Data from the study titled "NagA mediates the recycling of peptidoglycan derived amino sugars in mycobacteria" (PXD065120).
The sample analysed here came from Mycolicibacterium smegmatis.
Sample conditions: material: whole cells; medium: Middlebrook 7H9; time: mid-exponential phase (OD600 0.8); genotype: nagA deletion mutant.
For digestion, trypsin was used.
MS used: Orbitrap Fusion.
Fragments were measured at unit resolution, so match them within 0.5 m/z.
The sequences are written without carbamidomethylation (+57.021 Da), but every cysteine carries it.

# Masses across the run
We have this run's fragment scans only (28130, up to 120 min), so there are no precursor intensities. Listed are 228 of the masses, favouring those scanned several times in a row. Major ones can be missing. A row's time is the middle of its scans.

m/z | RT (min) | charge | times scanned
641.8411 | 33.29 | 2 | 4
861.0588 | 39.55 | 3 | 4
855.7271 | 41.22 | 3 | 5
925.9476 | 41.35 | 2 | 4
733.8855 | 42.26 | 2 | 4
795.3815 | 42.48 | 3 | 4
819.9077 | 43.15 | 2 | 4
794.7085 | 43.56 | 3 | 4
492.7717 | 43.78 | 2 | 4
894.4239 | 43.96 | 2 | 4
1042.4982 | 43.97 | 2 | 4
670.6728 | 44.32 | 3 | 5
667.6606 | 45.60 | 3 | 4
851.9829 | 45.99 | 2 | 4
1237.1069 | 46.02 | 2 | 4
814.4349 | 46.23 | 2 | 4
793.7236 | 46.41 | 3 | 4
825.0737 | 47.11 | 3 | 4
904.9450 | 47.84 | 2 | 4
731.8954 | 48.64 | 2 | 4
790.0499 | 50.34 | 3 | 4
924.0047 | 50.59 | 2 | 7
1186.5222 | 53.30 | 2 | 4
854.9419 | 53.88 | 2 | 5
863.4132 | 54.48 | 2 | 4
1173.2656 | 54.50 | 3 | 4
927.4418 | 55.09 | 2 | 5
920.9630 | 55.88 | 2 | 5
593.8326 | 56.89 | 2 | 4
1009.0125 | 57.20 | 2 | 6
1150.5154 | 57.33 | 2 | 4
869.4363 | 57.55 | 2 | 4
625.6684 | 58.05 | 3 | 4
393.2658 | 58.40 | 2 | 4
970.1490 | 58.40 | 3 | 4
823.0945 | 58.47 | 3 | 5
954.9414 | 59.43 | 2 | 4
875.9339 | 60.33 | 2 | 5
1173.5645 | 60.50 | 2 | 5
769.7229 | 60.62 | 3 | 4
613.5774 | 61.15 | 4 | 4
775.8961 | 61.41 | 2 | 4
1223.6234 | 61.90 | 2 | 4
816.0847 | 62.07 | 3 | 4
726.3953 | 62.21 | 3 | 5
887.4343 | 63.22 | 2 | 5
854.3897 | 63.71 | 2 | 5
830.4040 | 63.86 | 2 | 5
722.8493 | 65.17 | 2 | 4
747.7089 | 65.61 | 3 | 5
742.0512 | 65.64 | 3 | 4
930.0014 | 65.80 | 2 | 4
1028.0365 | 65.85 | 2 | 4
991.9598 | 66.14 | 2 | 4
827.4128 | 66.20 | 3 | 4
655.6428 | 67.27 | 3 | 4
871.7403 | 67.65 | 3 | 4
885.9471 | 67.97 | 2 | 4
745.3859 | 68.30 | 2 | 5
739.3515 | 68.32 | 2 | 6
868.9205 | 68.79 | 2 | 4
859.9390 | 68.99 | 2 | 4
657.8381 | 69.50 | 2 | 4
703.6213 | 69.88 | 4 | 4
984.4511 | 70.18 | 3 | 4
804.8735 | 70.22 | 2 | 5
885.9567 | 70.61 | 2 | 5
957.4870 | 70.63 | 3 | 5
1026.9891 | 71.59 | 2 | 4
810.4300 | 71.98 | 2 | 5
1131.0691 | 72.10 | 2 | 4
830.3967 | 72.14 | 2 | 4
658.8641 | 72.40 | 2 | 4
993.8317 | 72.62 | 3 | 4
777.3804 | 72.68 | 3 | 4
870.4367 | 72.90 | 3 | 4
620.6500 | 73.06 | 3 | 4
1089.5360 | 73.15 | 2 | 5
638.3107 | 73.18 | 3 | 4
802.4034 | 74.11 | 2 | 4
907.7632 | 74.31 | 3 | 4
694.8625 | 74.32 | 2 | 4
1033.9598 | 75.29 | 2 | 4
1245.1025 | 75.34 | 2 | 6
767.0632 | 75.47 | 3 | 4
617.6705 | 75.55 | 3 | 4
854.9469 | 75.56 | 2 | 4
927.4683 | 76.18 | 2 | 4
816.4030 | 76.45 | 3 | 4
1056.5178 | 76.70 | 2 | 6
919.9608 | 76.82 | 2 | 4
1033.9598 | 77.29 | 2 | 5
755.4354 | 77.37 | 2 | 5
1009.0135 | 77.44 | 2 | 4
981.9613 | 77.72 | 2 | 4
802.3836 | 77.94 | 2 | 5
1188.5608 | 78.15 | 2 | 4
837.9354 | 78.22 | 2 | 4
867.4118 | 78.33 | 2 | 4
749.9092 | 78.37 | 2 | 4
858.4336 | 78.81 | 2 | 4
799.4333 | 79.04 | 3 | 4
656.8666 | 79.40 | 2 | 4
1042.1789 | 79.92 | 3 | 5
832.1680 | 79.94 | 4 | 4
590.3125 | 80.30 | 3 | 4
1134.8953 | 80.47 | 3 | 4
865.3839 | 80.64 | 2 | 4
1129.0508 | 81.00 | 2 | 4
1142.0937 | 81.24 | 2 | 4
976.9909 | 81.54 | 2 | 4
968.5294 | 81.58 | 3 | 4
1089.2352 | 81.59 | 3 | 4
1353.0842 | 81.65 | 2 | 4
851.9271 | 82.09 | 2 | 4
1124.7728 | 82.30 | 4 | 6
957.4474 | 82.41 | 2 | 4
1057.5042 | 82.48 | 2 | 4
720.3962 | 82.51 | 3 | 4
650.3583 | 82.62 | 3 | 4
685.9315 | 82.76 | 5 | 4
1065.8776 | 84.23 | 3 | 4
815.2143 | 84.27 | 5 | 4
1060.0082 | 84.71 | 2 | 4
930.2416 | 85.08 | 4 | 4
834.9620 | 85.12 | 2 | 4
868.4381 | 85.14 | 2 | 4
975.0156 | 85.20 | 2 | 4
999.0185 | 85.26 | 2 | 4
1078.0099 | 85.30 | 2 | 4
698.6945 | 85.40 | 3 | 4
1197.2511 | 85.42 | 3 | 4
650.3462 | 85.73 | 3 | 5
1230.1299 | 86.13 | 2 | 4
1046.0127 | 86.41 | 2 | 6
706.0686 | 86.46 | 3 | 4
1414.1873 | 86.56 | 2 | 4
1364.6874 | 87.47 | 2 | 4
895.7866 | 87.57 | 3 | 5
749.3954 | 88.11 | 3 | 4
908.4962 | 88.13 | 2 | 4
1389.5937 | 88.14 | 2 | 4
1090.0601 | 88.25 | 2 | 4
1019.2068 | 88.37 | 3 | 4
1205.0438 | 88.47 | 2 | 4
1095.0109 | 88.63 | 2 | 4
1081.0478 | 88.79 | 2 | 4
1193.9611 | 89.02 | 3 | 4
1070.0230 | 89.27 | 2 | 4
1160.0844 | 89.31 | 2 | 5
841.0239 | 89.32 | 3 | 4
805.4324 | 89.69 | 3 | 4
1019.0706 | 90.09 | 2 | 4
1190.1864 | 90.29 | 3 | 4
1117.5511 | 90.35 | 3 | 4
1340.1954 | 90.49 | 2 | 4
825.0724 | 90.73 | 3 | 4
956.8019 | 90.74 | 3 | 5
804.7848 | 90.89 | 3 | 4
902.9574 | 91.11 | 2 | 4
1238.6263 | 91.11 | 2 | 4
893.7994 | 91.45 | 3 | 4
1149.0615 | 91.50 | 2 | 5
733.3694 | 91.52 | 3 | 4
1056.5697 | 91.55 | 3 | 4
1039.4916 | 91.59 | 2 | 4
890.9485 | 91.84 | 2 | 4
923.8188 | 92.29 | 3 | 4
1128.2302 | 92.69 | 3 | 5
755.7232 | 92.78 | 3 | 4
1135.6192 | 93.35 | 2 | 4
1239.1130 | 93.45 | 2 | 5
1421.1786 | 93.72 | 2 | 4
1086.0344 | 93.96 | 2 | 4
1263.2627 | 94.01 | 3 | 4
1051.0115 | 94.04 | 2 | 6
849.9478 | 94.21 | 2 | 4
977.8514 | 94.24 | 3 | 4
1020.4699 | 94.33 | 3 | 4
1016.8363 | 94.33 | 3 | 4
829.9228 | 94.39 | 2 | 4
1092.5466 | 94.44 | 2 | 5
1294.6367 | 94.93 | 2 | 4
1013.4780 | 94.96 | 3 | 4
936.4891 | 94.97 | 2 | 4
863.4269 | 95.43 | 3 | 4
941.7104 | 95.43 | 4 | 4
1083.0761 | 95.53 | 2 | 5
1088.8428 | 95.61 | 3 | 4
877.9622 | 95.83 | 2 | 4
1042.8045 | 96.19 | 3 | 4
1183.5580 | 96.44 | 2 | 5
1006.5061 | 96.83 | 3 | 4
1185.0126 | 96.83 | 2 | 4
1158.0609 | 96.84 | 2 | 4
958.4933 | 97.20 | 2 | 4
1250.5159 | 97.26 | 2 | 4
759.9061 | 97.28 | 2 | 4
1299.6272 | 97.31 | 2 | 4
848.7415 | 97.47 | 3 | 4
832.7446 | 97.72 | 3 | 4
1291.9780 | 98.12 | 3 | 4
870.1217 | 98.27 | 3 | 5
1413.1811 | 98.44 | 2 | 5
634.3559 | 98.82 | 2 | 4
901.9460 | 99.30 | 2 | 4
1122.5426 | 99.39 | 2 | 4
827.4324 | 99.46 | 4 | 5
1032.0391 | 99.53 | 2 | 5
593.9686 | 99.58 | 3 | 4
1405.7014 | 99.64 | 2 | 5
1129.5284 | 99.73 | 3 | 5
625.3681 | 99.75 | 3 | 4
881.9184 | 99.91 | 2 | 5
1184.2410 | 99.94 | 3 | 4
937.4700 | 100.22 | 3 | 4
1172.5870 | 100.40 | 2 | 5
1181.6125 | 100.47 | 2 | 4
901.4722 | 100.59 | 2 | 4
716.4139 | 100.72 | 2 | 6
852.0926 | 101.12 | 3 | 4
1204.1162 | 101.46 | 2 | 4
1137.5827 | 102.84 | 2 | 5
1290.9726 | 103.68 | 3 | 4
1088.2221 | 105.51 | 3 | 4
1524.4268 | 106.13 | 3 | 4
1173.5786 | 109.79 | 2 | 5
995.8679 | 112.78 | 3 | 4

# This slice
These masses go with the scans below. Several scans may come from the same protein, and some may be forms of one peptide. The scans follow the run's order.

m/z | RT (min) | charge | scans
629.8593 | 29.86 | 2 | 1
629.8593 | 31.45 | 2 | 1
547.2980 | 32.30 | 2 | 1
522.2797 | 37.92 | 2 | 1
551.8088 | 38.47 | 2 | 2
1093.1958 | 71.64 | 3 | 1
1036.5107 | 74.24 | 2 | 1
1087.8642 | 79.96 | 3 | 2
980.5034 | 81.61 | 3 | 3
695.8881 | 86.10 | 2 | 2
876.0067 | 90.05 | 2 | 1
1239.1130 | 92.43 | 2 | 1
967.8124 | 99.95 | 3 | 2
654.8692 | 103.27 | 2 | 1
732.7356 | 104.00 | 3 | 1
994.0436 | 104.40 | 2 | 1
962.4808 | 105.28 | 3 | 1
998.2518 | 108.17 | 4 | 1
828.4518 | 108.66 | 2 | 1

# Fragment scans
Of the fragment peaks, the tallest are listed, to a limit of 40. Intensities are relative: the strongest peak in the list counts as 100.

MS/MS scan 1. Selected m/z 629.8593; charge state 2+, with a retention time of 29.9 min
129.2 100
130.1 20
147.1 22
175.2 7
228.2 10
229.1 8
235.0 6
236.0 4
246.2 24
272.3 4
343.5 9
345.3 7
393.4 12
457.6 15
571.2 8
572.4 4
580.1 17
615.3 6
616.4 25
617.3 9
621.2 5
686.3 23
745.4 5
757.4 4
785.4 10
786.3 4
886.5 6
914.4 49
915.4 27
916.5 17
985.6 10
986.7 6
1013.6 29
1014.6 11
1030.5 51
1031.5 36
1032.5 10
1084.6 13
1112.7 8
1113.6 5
Peaks accounted for: 129.2 -> a1 | 914.4 -> b9 | 1013.6 -> b10 | 915.4 -> b9+i | 246.2 -> y2 | 686.3 -> b7 | 147.1 -> y1 | 457.6 -> b9(2+) | 1084.6 -> y11-H2O or a11 | 393.4 -> b8(2+) | 1014.6 -> b10+i | 228.2 -> y2-H2O | 785.4 -> b8 | 985.6 -> a10 | 1112.7 -> b11 | 345.3 -> y3 | 886.5 -> a9 | 615.3 -> b6 | 1113.6 -> b11+i | 757.4 -> a8 | 786.3 -> b8+i
Match: RNSLSGAVEVVK, 99%
Protein: 2,3,4,5-tetrahydropyridine-2,6-dicarboxylate N-succinyltransferase (dapD, A0R2G5)

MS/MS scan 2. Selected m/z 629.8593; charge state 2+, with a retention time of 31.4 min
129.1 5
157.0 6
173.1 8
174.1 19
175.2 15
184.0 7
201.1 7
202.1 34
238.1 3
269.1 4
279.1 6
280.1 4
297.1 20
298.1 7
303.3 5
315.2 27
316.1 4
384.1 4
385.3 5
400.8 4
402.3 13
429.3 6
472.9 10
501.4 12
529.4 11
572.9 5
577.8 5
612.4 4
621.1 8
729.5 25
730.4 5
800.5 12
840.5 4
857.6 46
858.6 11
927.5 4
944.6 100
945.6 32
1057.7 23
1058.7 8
Peaks accounted for: 944.6 -> y9 | 857.6 -> y8 | 202.1 -> b2 | 945.6 -> y9+i | 315.2 -> b3 | 729.5 -> y6 | 1057.7 -> y10 | 297.1 -> b3-H2O | 174.1 -> a2 | 175.2 -> y1 | 402.3 -> y3 or b4 | 501.4 -> y4 | 800.5 -> y7 | 858.6 -> y8+i | 529.4 -> y10(2+) | 472.9 -> y9(2+) | 1058.7 -> y10+i | 621.1 -> p-H2O(2+) | 184.0 -> b2-H2O | 429.3 -> y8(2+) | 572.9 -> y11(2+) | 303.3 -> y2 | 400.8 -> y7(2+) | 384.1 -> b4-H2O | 927.5 -> y9-NH3
Match: NSLSGAVEVVKR, 99%
Protein: 2,3,4,5-tetrahydropyridine-2,6-dicarboxylate N-succinyltransferase (dapD, A0R2G5)

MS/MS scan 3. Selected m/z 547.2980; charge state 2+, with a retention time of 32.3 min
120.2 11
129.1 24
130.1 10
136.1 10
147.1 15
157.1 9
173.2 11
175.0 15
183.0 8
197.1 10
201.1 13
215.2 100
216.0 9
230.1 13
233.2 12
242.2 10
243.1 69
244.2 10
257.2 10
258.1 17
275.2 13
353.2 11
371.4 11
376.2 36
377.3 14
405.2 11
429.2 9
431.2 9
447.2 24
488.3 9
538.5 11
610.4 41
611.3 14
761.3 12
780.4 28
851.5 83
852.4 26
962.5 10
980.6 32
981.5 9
Peaks accounted for: 129.1 -> y1-H2O | 147.1 -> y1 | 761.3 -> y7 | 120.2 -> Imm-F | 538.5 -> p-H2O(2+) | 431.2 -> b4-NH3 | 488.3 -> y4
Match: KGFDGTELVK, 75%
Protein: Bbc-1 (MSMEI_1315, I7FFZ0), if the peptide is right

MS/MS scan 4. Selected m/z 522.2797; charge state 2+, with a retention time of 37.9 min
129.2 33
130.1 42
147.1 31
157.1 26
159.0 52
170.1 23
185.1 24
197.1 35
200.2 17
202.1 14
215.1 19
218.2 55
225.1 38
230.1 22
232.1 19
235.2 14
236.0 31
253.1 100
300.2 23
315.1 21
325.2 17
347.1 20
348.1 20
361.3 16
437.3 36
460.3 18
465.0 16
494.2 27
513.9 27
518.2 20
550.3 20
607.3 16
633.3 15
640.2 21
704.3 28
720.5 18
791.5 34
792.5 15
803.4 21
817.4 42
Peaks accounted for: 253.1 -> b2 | 218.2 -> y2 | 130.1 -> y1-NH3 | 225.1 -> a2 | 437.3 -> b4 | 791.5 -> y7 | 129.2 -> y1-H2O | 147.1 -> y1 | 494.2 -> y4 | 550.3 -> b5 | 347.1 -> y3 | 720.5 -> y6 | 200.2 -> y2-H2O | 465.0 -> y8(2+) | 607.3 -> y5 | 792.5 -> y7+i | 235.2 -> b2-H2O
Match: DHALIFEAK, 99%
Protein: NADH:flavin oxidoreductase/nadh oxidase (MSMEI_6426, I7GB82)

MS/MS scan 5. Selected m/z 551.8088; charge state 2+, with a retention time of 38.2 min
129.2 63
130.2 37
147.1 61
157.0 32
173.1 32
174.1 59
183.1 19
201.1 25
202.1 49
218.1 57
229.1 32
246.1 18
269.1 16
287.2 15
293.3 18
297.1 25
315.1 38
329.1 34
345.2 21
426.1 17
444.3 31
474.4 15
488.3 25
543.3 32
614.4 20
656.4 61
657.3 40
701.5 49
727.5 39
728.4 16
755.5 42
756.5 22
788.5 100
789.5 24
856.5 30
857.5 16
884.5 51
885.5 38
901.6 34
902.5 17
Relative to scan 1, the neutral mass is about 156.10 Da lighter. Recurring here: that scan's y1, y2 and y3. Moved by the same mass: scan 1's b10 to 857.5 (b9 here).
Peaks accounted for: 788.5 -> y8 | 129.2 -> y1-H2O | 147.1 -> y1 | 174.1 -> a2 | 701.5 -> y7 | 202.1 -> b2 | 315.1 -> b3 | 901.6 -> y9 | 297.1 -> b3-H2O | 789.5 -> y8+i | 345.2 -> y3 | 246.1 -> y2 | 902.5 -> y9+i | 857.5 -> b9 | 474.4 -> y4 | 287.2 -> a3
Match: NSLSGAVEVVK, 99%
Protein: 2,3,4,5-tetrahydropyridine-2,6-dicarboxylate N-succinyltransferase (dapD, A0R2G5)

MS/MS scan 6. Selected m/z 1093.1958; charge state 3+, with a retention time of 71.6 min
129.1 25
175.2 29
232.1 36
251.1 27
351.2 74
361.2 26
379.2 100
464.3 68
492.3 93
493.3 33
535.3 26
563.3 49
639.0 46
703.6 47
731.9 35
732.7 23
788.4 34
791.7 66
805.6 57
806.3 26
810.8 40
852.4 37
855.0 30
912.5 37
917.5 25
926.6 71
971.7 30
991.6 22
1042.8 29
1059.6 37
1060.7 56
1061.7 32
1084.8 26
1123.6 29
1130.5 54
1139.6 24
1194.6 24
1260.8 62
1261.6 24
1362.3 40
Peaks accounted for: 379.2 -> b4 | 492.3 -> b5 | 464.3 -> a5 | 805.6 -> b16(2+) | 563.3 -> b6 | 703.6 -> b14(2+) | 639.0 -> b13(2+) | 852.4 -> y8 | 232.1 -> y2 | 731.9 -> b15(2+) | 493.3 -> b5+i | 855.0 -> b17(2+) | 1123.6 -> y11 | 1042.8 -> b20(2+) | 175.2 -> y1 | 361.2 -> y3 | 535.3 -> a6 | 1139.6 -> b12 | 1194.6 -> y12
Match: LGAHLASGTTVMHEGFVNFNAGTLGTSM[+15.9949]VEGR, 90%
Protein: 2,3,4,5-tetrahydropyridine-2,6-dicarboxylate N-succinyltransferase (dapD, A0R2G5)

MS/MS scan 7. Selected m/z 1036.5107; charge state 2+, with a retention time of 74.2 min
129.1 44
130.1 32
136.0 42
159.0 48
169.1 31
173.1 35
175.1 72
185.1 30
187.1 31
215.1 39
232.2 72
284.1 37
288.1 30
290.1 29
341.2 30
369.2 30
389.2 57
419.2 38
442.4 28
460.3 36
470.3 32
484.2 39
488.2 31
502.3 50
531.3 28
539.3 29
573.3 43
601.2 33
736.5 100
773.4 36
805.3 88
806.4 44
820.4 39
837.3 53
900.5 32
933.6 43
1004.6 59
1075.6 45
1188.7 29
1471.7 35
Peaks accounted for: 736.5 -> y14(2+) | 175.1 -> y1 | 1004.6 -> y9 | 502.3 -> b5 | 1075.6 -> y10 | 933.6 -> y8 | 573.3 -> a6 | 215.1 -> b2 | 484.2 -> b5-H2O | 820.4 -> y7 | 419.2 -> y3 | 1471.7 -> y14 | 601.2 -> b6 | 187.1 -> a2 | 369.2 -> b4-H2O | 1188.7 -> y11 | 290.1 -> y2
Match: LTGDDVPADLAALTGKDEDR, 99%
Protein: 2,3,4,5-tetrahydropyridine-2,6-dicarboxylate N-succinyltransferase (dapD, A0R2G5)

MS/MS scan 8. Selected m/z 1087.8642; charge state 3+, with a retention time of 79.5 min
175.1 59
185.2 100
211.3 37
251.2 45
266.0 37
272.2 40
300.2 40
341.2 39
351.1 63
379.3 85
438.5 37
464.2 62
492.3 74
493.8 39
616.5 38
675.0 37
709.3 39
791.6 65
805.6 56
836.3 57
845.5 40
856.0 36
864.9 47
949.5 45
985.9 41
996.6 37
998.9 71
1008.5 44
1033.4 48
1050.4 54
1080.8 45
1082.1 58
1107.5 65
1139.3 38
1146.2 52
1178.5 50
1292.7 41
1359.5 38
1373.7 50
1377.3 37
Against scan 6, the neutral mass is about 15.99 Da lighter. Shared peaks include scan 6's b4, b5, b16(2+) and y1. Shifted by that mass: that scan's y8 to 836.3, y11 to 1107.5, y12 to 1178.5.
Peaks accounted for: 379.3 -> b4 | 492.3 -> b5 | 1107.5 -> y11 | 175.1 -> y1 | 1082.1 -> p-H2O(3+) | 836.3 -> y8 | 805.6 -> b16(2+) | 1050.4 -> y10 | 1178.5 -> y12 | 949.5 -> y9 | 1008.5 -> b11 | 1292.7 -> y13 or b26(2+) | 985.9 -> b19(2+)
Match: LGAHLASGTTVMHEGFVNFNAGTLGTSMVEGR, 90%
Protein: 2,3,4,5-tetrahydropyridine-2,6-dicarboxylate N-succinyltransferase (dapD, A0R2G5)

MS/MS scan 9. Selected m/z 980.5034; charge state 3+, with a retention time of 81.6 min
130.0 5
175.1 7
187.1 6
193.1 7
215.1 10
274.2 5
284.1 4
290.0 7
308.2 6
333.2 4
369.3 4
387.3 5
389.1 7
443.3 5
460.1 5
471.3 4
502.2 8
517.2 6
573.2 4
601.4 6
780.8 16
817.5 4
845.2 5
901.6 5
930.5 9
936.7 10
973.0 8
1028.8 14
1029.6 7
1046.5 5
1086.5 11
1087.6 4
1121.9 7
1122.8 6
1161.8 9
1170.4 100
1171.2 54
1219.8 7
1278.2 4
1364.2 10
Against scan 7, the neutral mass is about 867.48 Da heavier. Shared peaks include that scan's b2, b5, b6 and y1. Shifted by that mass, divided by the ion's charge: scan 7's y14(2+) to 1170.4 (y22(2+) here).
Peaks accounted for: 1170.4 -> y22(2+) | 780.8 -> y22(3+) | 1028.8 -> y19(2+) | 1086.5 -> y20(2+) | 215.1 -> b2 | 936.7 -> y17(2+) | 502.2 -> b5 | 175.1 -> y1 | 1219.8 -> y23(2+) | 1121.9 -> y21(2+) | 601.4 -> b6 | 187.1 -> a2 | 387.3 -> b4 | 274.2 -> y2 | 369.3 -> b4-H2O
Match: LTGDDVPADLAALTGKDEDRDVEVVAVR, 90%
Protein: 2,3,4,5-tetrahydropyridine-2,6-dicarboxylate N-succinyltransferase (dapD, A0R2G5)

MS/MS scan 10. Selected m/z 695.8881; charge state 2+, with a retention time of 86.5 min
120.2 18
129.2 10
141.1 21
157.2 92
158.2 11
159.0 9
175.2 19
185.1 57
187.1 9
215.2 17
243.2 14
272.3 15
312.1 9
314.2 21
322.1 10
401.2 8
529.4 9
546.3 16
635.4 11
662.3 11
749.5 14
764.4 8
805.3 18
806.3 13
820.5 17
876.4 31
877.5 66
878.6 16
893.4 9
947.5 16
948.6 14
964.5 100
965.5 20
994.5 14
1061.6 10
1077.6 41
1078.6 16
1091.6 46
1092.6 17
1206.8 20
Peaks accounted for: 964.5 -> y9 | 157.2 -> a2 or y1-H2O | 877.5 -> y8 | 185.1 -> b2 | 1077.6 -> y10 | 314.2 -> b3 | 1206.8 -> y11 | 965.5 -> y9+i | 175.2 -> y1 | 120.2 -> Imm-F | 820.5 -> y7 | 947.5 -> y9-NH3 | 878.6 -> y8+i | 1078.6 -> y10+i | 749.5 -> y6 | 662.3 -> y5 | 322.1 -> y2 | 401.2 -> y7-H2O(2+)
Match: AIELSGASNLLFR, 99%
Protein: 2,3,4,5-tetrahydropyridine-2,6-dicarboxylate N-succinyltransferase (dapD, A0R2G5)

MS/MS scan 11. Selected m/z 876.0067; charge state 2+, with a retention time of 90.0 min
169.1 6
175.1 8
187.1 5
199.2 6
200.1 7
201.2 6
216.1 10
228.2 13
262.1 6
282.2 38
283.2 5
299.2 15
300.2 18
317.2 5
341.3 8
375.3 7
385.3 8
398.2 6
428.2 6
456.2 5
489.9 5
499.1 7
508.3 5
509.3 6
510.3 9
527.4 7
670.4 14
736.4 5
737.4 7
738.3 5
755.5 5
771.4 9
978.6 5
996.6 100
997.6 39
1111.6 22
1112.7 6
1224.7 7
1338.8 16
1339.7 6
Peaks accounted for: 996.6 -> y9 | 997.6 -> y9+i | 282.2 -> b3-H2O | 1111.6 -> y10 | 300.2 -> b3 | 1338.8 -> y12 | 670.4 -> y6 | 510.3 -> b5-NH3 | 771.4 -> y7 | 385.3 -> a4 | 175.1 -> y1 | 527.4 -> b5 | 1224.7 -> y11 | 375.3 -> y3 | 737.4 -> b7-H2O | 1112.7 -> y10+i | 509.3 -> b5-H2O | 262.1 -> y2 | 169.1 -> b2-H2O | 1339.7 -> y12+i | 489.9 -> y9-H2O(2+) | 755.5 -> b7 | 978.6 -> y9-H2O | 187.1 -> b2
Match: VSLINLDPQTPVVISR, 99%
Protein: Deoxyuridine 5'-triphosphate nucleotidohydrolase (dut, A0QW08)

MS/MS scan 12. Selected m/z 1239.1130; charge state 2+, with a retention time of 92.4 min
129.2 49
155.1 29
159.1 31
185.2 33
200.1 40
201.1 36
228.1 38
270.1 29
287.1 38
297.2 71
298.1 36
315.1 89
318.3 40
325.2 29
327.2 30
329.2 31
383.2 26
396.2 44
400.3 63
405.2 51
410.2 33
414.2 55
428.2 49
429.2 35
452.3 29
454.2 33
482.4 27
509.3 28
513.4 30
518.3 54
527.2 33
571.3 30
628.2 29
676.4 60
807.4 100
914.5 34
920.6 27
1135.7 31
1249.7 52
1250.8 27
Peaks accounted for: 807.4 -> y9 | 400.3 -> a5 | 676.4 -> y8 | 518.3 -> y6 | 1249.7 -> y15 | 405.2 -> y5 | 129.2 -> y1-H2O | 428.2 -> b5 | 318.3 -> y4 | 527.2 -> b6 | 410.2 -> b5-H2O | 329.2 -> b4 | 1135.7 -> y13 | 509.3 -> b6-H2O | 1250.8 -> y15+i | 920.6 -> y10
Match: ISAGVVVDDGSDIGGGASIMGTLSGGGK, 90%
Protein: 2,3,4,5-tetrahydropyridine-2,6-dicarboxylate N-succinyltransferase (dapD, A0R2G5)

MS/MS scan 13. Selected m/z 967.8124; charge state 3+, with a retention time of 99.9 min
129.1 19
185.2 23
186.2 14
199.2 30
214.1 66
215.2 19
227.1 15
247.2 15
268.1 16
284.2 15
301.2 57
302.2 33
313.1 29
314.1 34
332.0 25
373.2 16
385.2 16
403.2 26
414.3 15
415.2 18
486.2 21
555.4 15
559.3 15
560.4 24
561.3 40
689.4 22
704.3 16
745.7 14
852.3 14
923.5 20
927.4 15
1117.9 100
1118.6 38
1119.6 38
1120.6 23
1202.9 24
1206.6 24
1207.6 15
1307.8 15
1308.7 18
Peaks accounted for: 301.2 -> y3 | 561.3 -> y5 | 1119.6 -> y10 | 314.1 -> b3-H2O | 199.2 -> b2-H2O | 403.2 -> b4 | 332.0 -> b3 | 1206.6 -> y11 | 560.4 -> y10(2+) | 1120.6 -> y10+i | 689.4 -> y6 | 923.5 -> y8 | 129.1 -> y1-H2O | 704.3 -> b7-H2O | 1207.6 -> y11+i | 1307.8 -> y12 | 284.2 -> y3-NH3
Match: DTDAM[+15.9949]TALLADDVVFTSPVAYKPYPGK, 90%
Protein: NADH:flavin oxidoreductase/nadh oxidase (MSMEI_6426, I7GB82)

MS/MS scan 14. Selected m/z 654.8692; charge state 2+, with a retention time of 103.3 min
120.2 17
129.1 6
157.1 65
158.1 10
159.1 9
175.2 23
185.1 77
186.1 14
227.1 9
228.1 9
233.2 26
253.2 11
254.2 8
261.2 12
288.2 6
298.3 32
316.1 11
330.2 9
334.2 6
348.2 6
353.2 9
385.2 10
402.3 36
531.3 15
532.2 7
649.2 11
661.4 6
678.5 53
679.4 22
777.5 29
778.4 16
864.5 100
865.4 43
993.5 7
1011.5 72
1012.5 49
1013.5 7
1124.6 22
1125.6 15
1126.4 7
Peaks accounted for: 864.5 -> y8 | 185.1 -> b2 | 1011.5 -> y9 | 157.1 -> a2 or y1-H2O | 678.5 -> y6 | 1012.5 -> y9+i | 865.4 -> y8+i | 402.3 -> y4 | 298.3 -> b3 | 777.5 -> y7 | 175.2 -> y1 | 679.4 -> y6+i | 1124.6 -> y10 | 120.2 -> Imm-F | 531.3 -> y5 | 1125.6 -> y10+i | 385.2 -> y4-NH3 | 288.2 -> y2 | 661.4 -> y6-NH3
Match: ALLFSVFEGGLR, 99%
Protein: Bbc-1 (MSMEI_1315, I7FFZ0)

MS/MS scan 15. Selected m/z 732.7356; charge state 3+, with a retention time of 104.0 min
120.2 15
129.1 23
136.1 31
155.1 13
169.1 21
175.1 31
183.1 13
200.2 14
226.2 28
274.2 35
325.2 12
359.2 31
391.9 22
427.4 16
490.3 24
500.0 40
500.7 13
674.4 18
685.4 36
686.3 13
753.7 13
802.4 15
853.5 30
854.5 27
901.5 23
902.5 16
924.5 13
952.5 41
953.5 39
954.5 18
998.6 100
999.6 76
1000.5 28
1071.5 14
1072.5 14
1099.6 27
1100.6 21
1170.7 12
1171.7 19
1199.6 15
Peaks accounted for: 998.6 -> y10 | 999.6 -> y10+i | 952.5 -> b9 | 500.0 -> y10(2+) | 685.4 -> b6 | 175.1 -> y1 | 359.2 -> y3 | 853.5 -> b8 | 1099.6 -> b10 | 129.1 -> a1 | 901.5 -> y9 | 391.9 -> b7(2+) | 1100.6 -> b10+i | 674.4 -> y6 | 902.5 -> y9+i | 427.4 -> b8(2+) | 120.2 -> Imm-F | 686.3 -> b6+i | 924.5 -> a9
Match: RGDGWLPAVFVPGAVSIDALR, 99%
Protein: Hydride transferase 1 (MSMEG_3609, A0QYC5)

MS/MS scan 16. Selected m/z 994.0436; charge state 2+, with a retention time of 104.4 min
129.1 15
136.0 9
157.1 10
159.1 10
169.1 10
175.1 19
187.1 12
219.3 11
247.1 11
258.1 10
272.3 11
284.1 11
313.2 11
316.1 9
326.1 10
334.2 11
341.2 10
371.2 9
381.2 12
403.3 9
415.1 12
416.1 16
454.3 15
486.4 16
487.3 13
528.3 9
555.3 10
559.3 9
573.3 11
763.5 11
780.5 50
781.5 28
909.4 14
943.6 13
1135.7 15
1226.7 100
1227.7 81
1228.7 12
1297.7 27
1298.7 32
Peaks accounted for: 1226.7 -> y10 | 1227.7 -> y10+i | 780.5 -> y7 | 781.5 -> y7+i | 1297.7 -> y11 | 175.1 -> y1 | 943.6 -> y8 | 487.3 -> y4 | 763.5 -> y7-NH3 | 573.3 -> b6-H2O | 341.2 -> y3-H2O | 258.1 -> b3 | 157.1 -> y1-H2O | 159.1 -> Imm-W | 136.0 -> Imm-Y
Match: LGSSVFVAPWYPPVQLAR, 90%
Protein: Hydride transferase 1 (MSMEG_3609, A0QYC5)

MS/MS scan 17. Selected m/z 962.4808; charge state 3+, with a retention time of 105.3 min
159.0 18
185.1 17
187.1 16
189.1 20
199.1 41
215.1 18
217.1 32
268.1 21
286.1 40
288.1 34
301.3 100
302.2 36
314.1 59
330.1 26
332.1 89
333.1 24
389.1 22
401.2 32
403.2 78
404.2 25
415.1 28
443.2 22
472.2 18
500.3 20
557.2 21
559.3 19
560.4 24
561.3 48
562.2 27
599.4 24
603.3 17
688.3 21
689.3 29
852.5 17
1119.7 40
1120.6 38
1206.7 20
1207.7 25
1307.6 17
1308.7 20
Compared with scan 13, the neutral mass is about 15.99 Da lighter. Recurring here: scan 13's b4, y3, y5, y6, y10, y10(2+), y11 and y12.
Peaks accounted for: 301.3 -> y3 | 332.1 -> b3 | 403.2 -> b4 | 314.1 -> b3-H2O | 561.3 -> y5 | 199.1 -> b2-H2O | 1119.7 -> y10 | 217.1 -> b2 | 689.3 -> y6 | 404.2 -> b4+i | 560.4 -> y10(2+) | 688.3 -> b7-H2O | 1206.7 -> y11 | 189.1 -> a2 | 852.5 -> y7 | 1307.6 -> y12 | 187.1 -> y2-NH3
Match: DTDAMTALLADDVVFTSPVAYKPYPGK, 90%
Protein: NADH:flavin oxidoreductase/nadh oxidase (MSMEI_6426, I7GB82)

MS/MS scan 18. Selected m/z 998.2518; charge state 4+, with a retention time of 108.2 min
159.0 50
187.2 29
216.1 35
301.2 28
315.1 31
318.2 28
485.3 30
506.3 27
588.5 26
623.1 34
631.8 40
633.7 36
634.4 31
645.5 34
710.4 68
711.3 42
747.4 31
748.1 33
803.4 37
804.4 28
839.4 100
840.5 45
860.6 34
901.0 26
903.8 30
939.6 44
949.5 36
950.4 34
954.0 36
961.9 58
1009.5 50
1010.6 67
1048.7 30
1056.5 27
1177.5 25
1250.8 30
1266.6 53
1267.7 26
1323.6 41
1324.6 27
Peaks accounted for: 839.4 -> y7 | 710.4 -> y6 | 1010.6 -> b19(2+) | 1266.6 -> y11 | 1009.5 -> y9 | 159.0 -> Imm-W | 840.5 -> y7+i | 1323.6 -> y12 | 633.7 -> y11(2+) | 645.5 -> b12(2+) | 860.6 -> b16(2+) | 747.4 -> b14(2+) | 315.1 -> a3 | 187.2 -> a2 | 506.3 -> y4 | 1324.6 -> y12+i | 1267.7 -> y11+i
Match: LTKPHEANLDGIFGLLSNVVWTNFGPCAVEGFETTR, 90%
Protein: 2,3,4,5-tetrahydropyridine-2,6-dicarboxylate N-succinyltransferase (dapD, A0R2G5)

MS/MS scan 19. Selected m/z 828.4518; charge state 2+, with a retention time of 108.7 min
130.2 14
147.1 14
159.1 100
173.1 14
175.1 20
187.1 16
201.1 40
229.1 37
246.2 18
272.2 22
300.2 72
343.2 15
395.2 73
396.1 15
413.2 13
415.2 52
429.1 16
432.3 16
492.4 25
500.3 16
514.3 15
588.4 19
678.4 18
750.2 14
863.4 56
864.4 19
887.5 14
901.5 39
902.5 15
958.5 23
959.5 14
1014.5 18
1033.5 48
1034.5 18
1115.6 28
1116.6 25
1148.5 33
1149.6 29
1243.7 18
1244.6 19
Peaks accounted for: 395.2 -> b4-H2O | 300.2 -> b3 | 201.1 -> a2 | 901.5 -> y8 | 229.1 -> b2 | 1115.6 -> y10 | 1116.6 -> y10+i | 272.2 -> a3 | 175.1 -> y1 | 588.4 -> y5 | 1014.5 -> y9 | 1243.7 -> y11 | 396.1 -> b4-H2O+i | 902.5 -> y8+i | 343.2 -> y3-NH3 | 413.2 -> b4
Match: DLALQTLAEIVEQGR, 99%
Protein: DNA polymerase IV (dinB2, I7F7C2)

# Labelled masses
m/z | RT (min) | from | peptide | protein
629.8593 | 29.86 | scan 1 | RNSLSGAVEVVK | dapD
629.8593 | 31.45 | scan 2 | NSLSGAVEVVKR | dapD
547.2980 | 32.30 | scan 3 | KGFDGTELVK (uncertain) | Bbc-1 (I7FFZ0), if the peptide is right
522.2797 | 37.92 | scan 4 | DHALIFEAK | NADH:flavin oxidoreductase/nadh oxidase (I7GB82)
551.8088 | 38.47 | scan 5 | NSLSGAVEVVK | dapD
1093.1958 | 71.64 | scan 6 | LGAHLASGTTVMHEGFVNFNAGTLGTSM[+15.9949]VEGR | dapD
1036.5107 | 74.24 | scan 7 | LTGDDVPADLAALTGKDEDR | dapD
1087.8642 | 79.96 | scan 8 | LGAHLASGTTVMHEGFVNFNAGTLGTSMVEGR | dapD
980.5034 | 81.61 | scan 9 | LTGDDVPADLAALTGKDEDRDVEVVAVR | dapD
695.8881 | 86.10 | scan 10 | AIELSGASNLLFR | dapD
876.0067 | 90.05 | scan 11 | VSLINLDPQTPVVISR | dut
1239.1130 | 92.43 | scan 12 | ISAGVVVDDGSDIGGGASIMGTLSGGGK | dapD
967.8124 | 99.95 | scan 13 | DTDAM[+15.9949]TALLADDVVFTSPVAYKPYPGK | NADH:flavin oxidoreductase/nadh oxidase (I7GB82)
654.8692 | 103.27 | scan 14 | ALLFSVFEGGLR | Bbc-1 (I7FFZ0)
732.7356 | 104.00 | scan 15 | RGDGWLPAVFVPGAVSIDALR | Hydride transferase 1 (A0QYC5)
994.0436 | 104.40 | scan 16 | LGSSVFVAPWYPPVQLAR | Hydride transferase 1 (A0QYC5)
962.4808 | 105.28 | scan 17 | DTDAMTALLADDVVFTSPVAYKPYPGK | NADH:flavin oxidoreductase/nadh oxidase (I7GB82)
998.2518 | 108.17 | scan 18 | LTKPHEANLDGIFGLLSNVVWTNFGPCAVEGFETTR | dapD
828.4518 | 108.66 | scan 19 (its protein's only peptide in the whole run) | DLALQTLAEIVEQGR | dinB2 (rests on one peptide)

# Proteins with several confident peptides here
- Scans 1, 2, 5, 6, 7, 8, 9, 10, 12 and 18: 9 peptides of 2,3,4,5-tetrahydropyridine-2,6-dicarboxylate N-succinyltransferase (dapD, A0R2G5). These scans cover residues 39-66, 93-128, 167-226 and 275-300 of its 314 residues.
- Scans 4, 13 and 17: 2 peptides of NADH:flavin oxidoreductase/nadh oxidase (MSMEI_6426, I7GB82). These scans cover residues 12-38 and 68-76 of its 131 residues.
- Scans 15 and 16: 2 peptides of Hydride transferase 1 (MSMEG_3609, A0QYC5). These scans cover residues 117-134 and 232-252 of its 327 residues.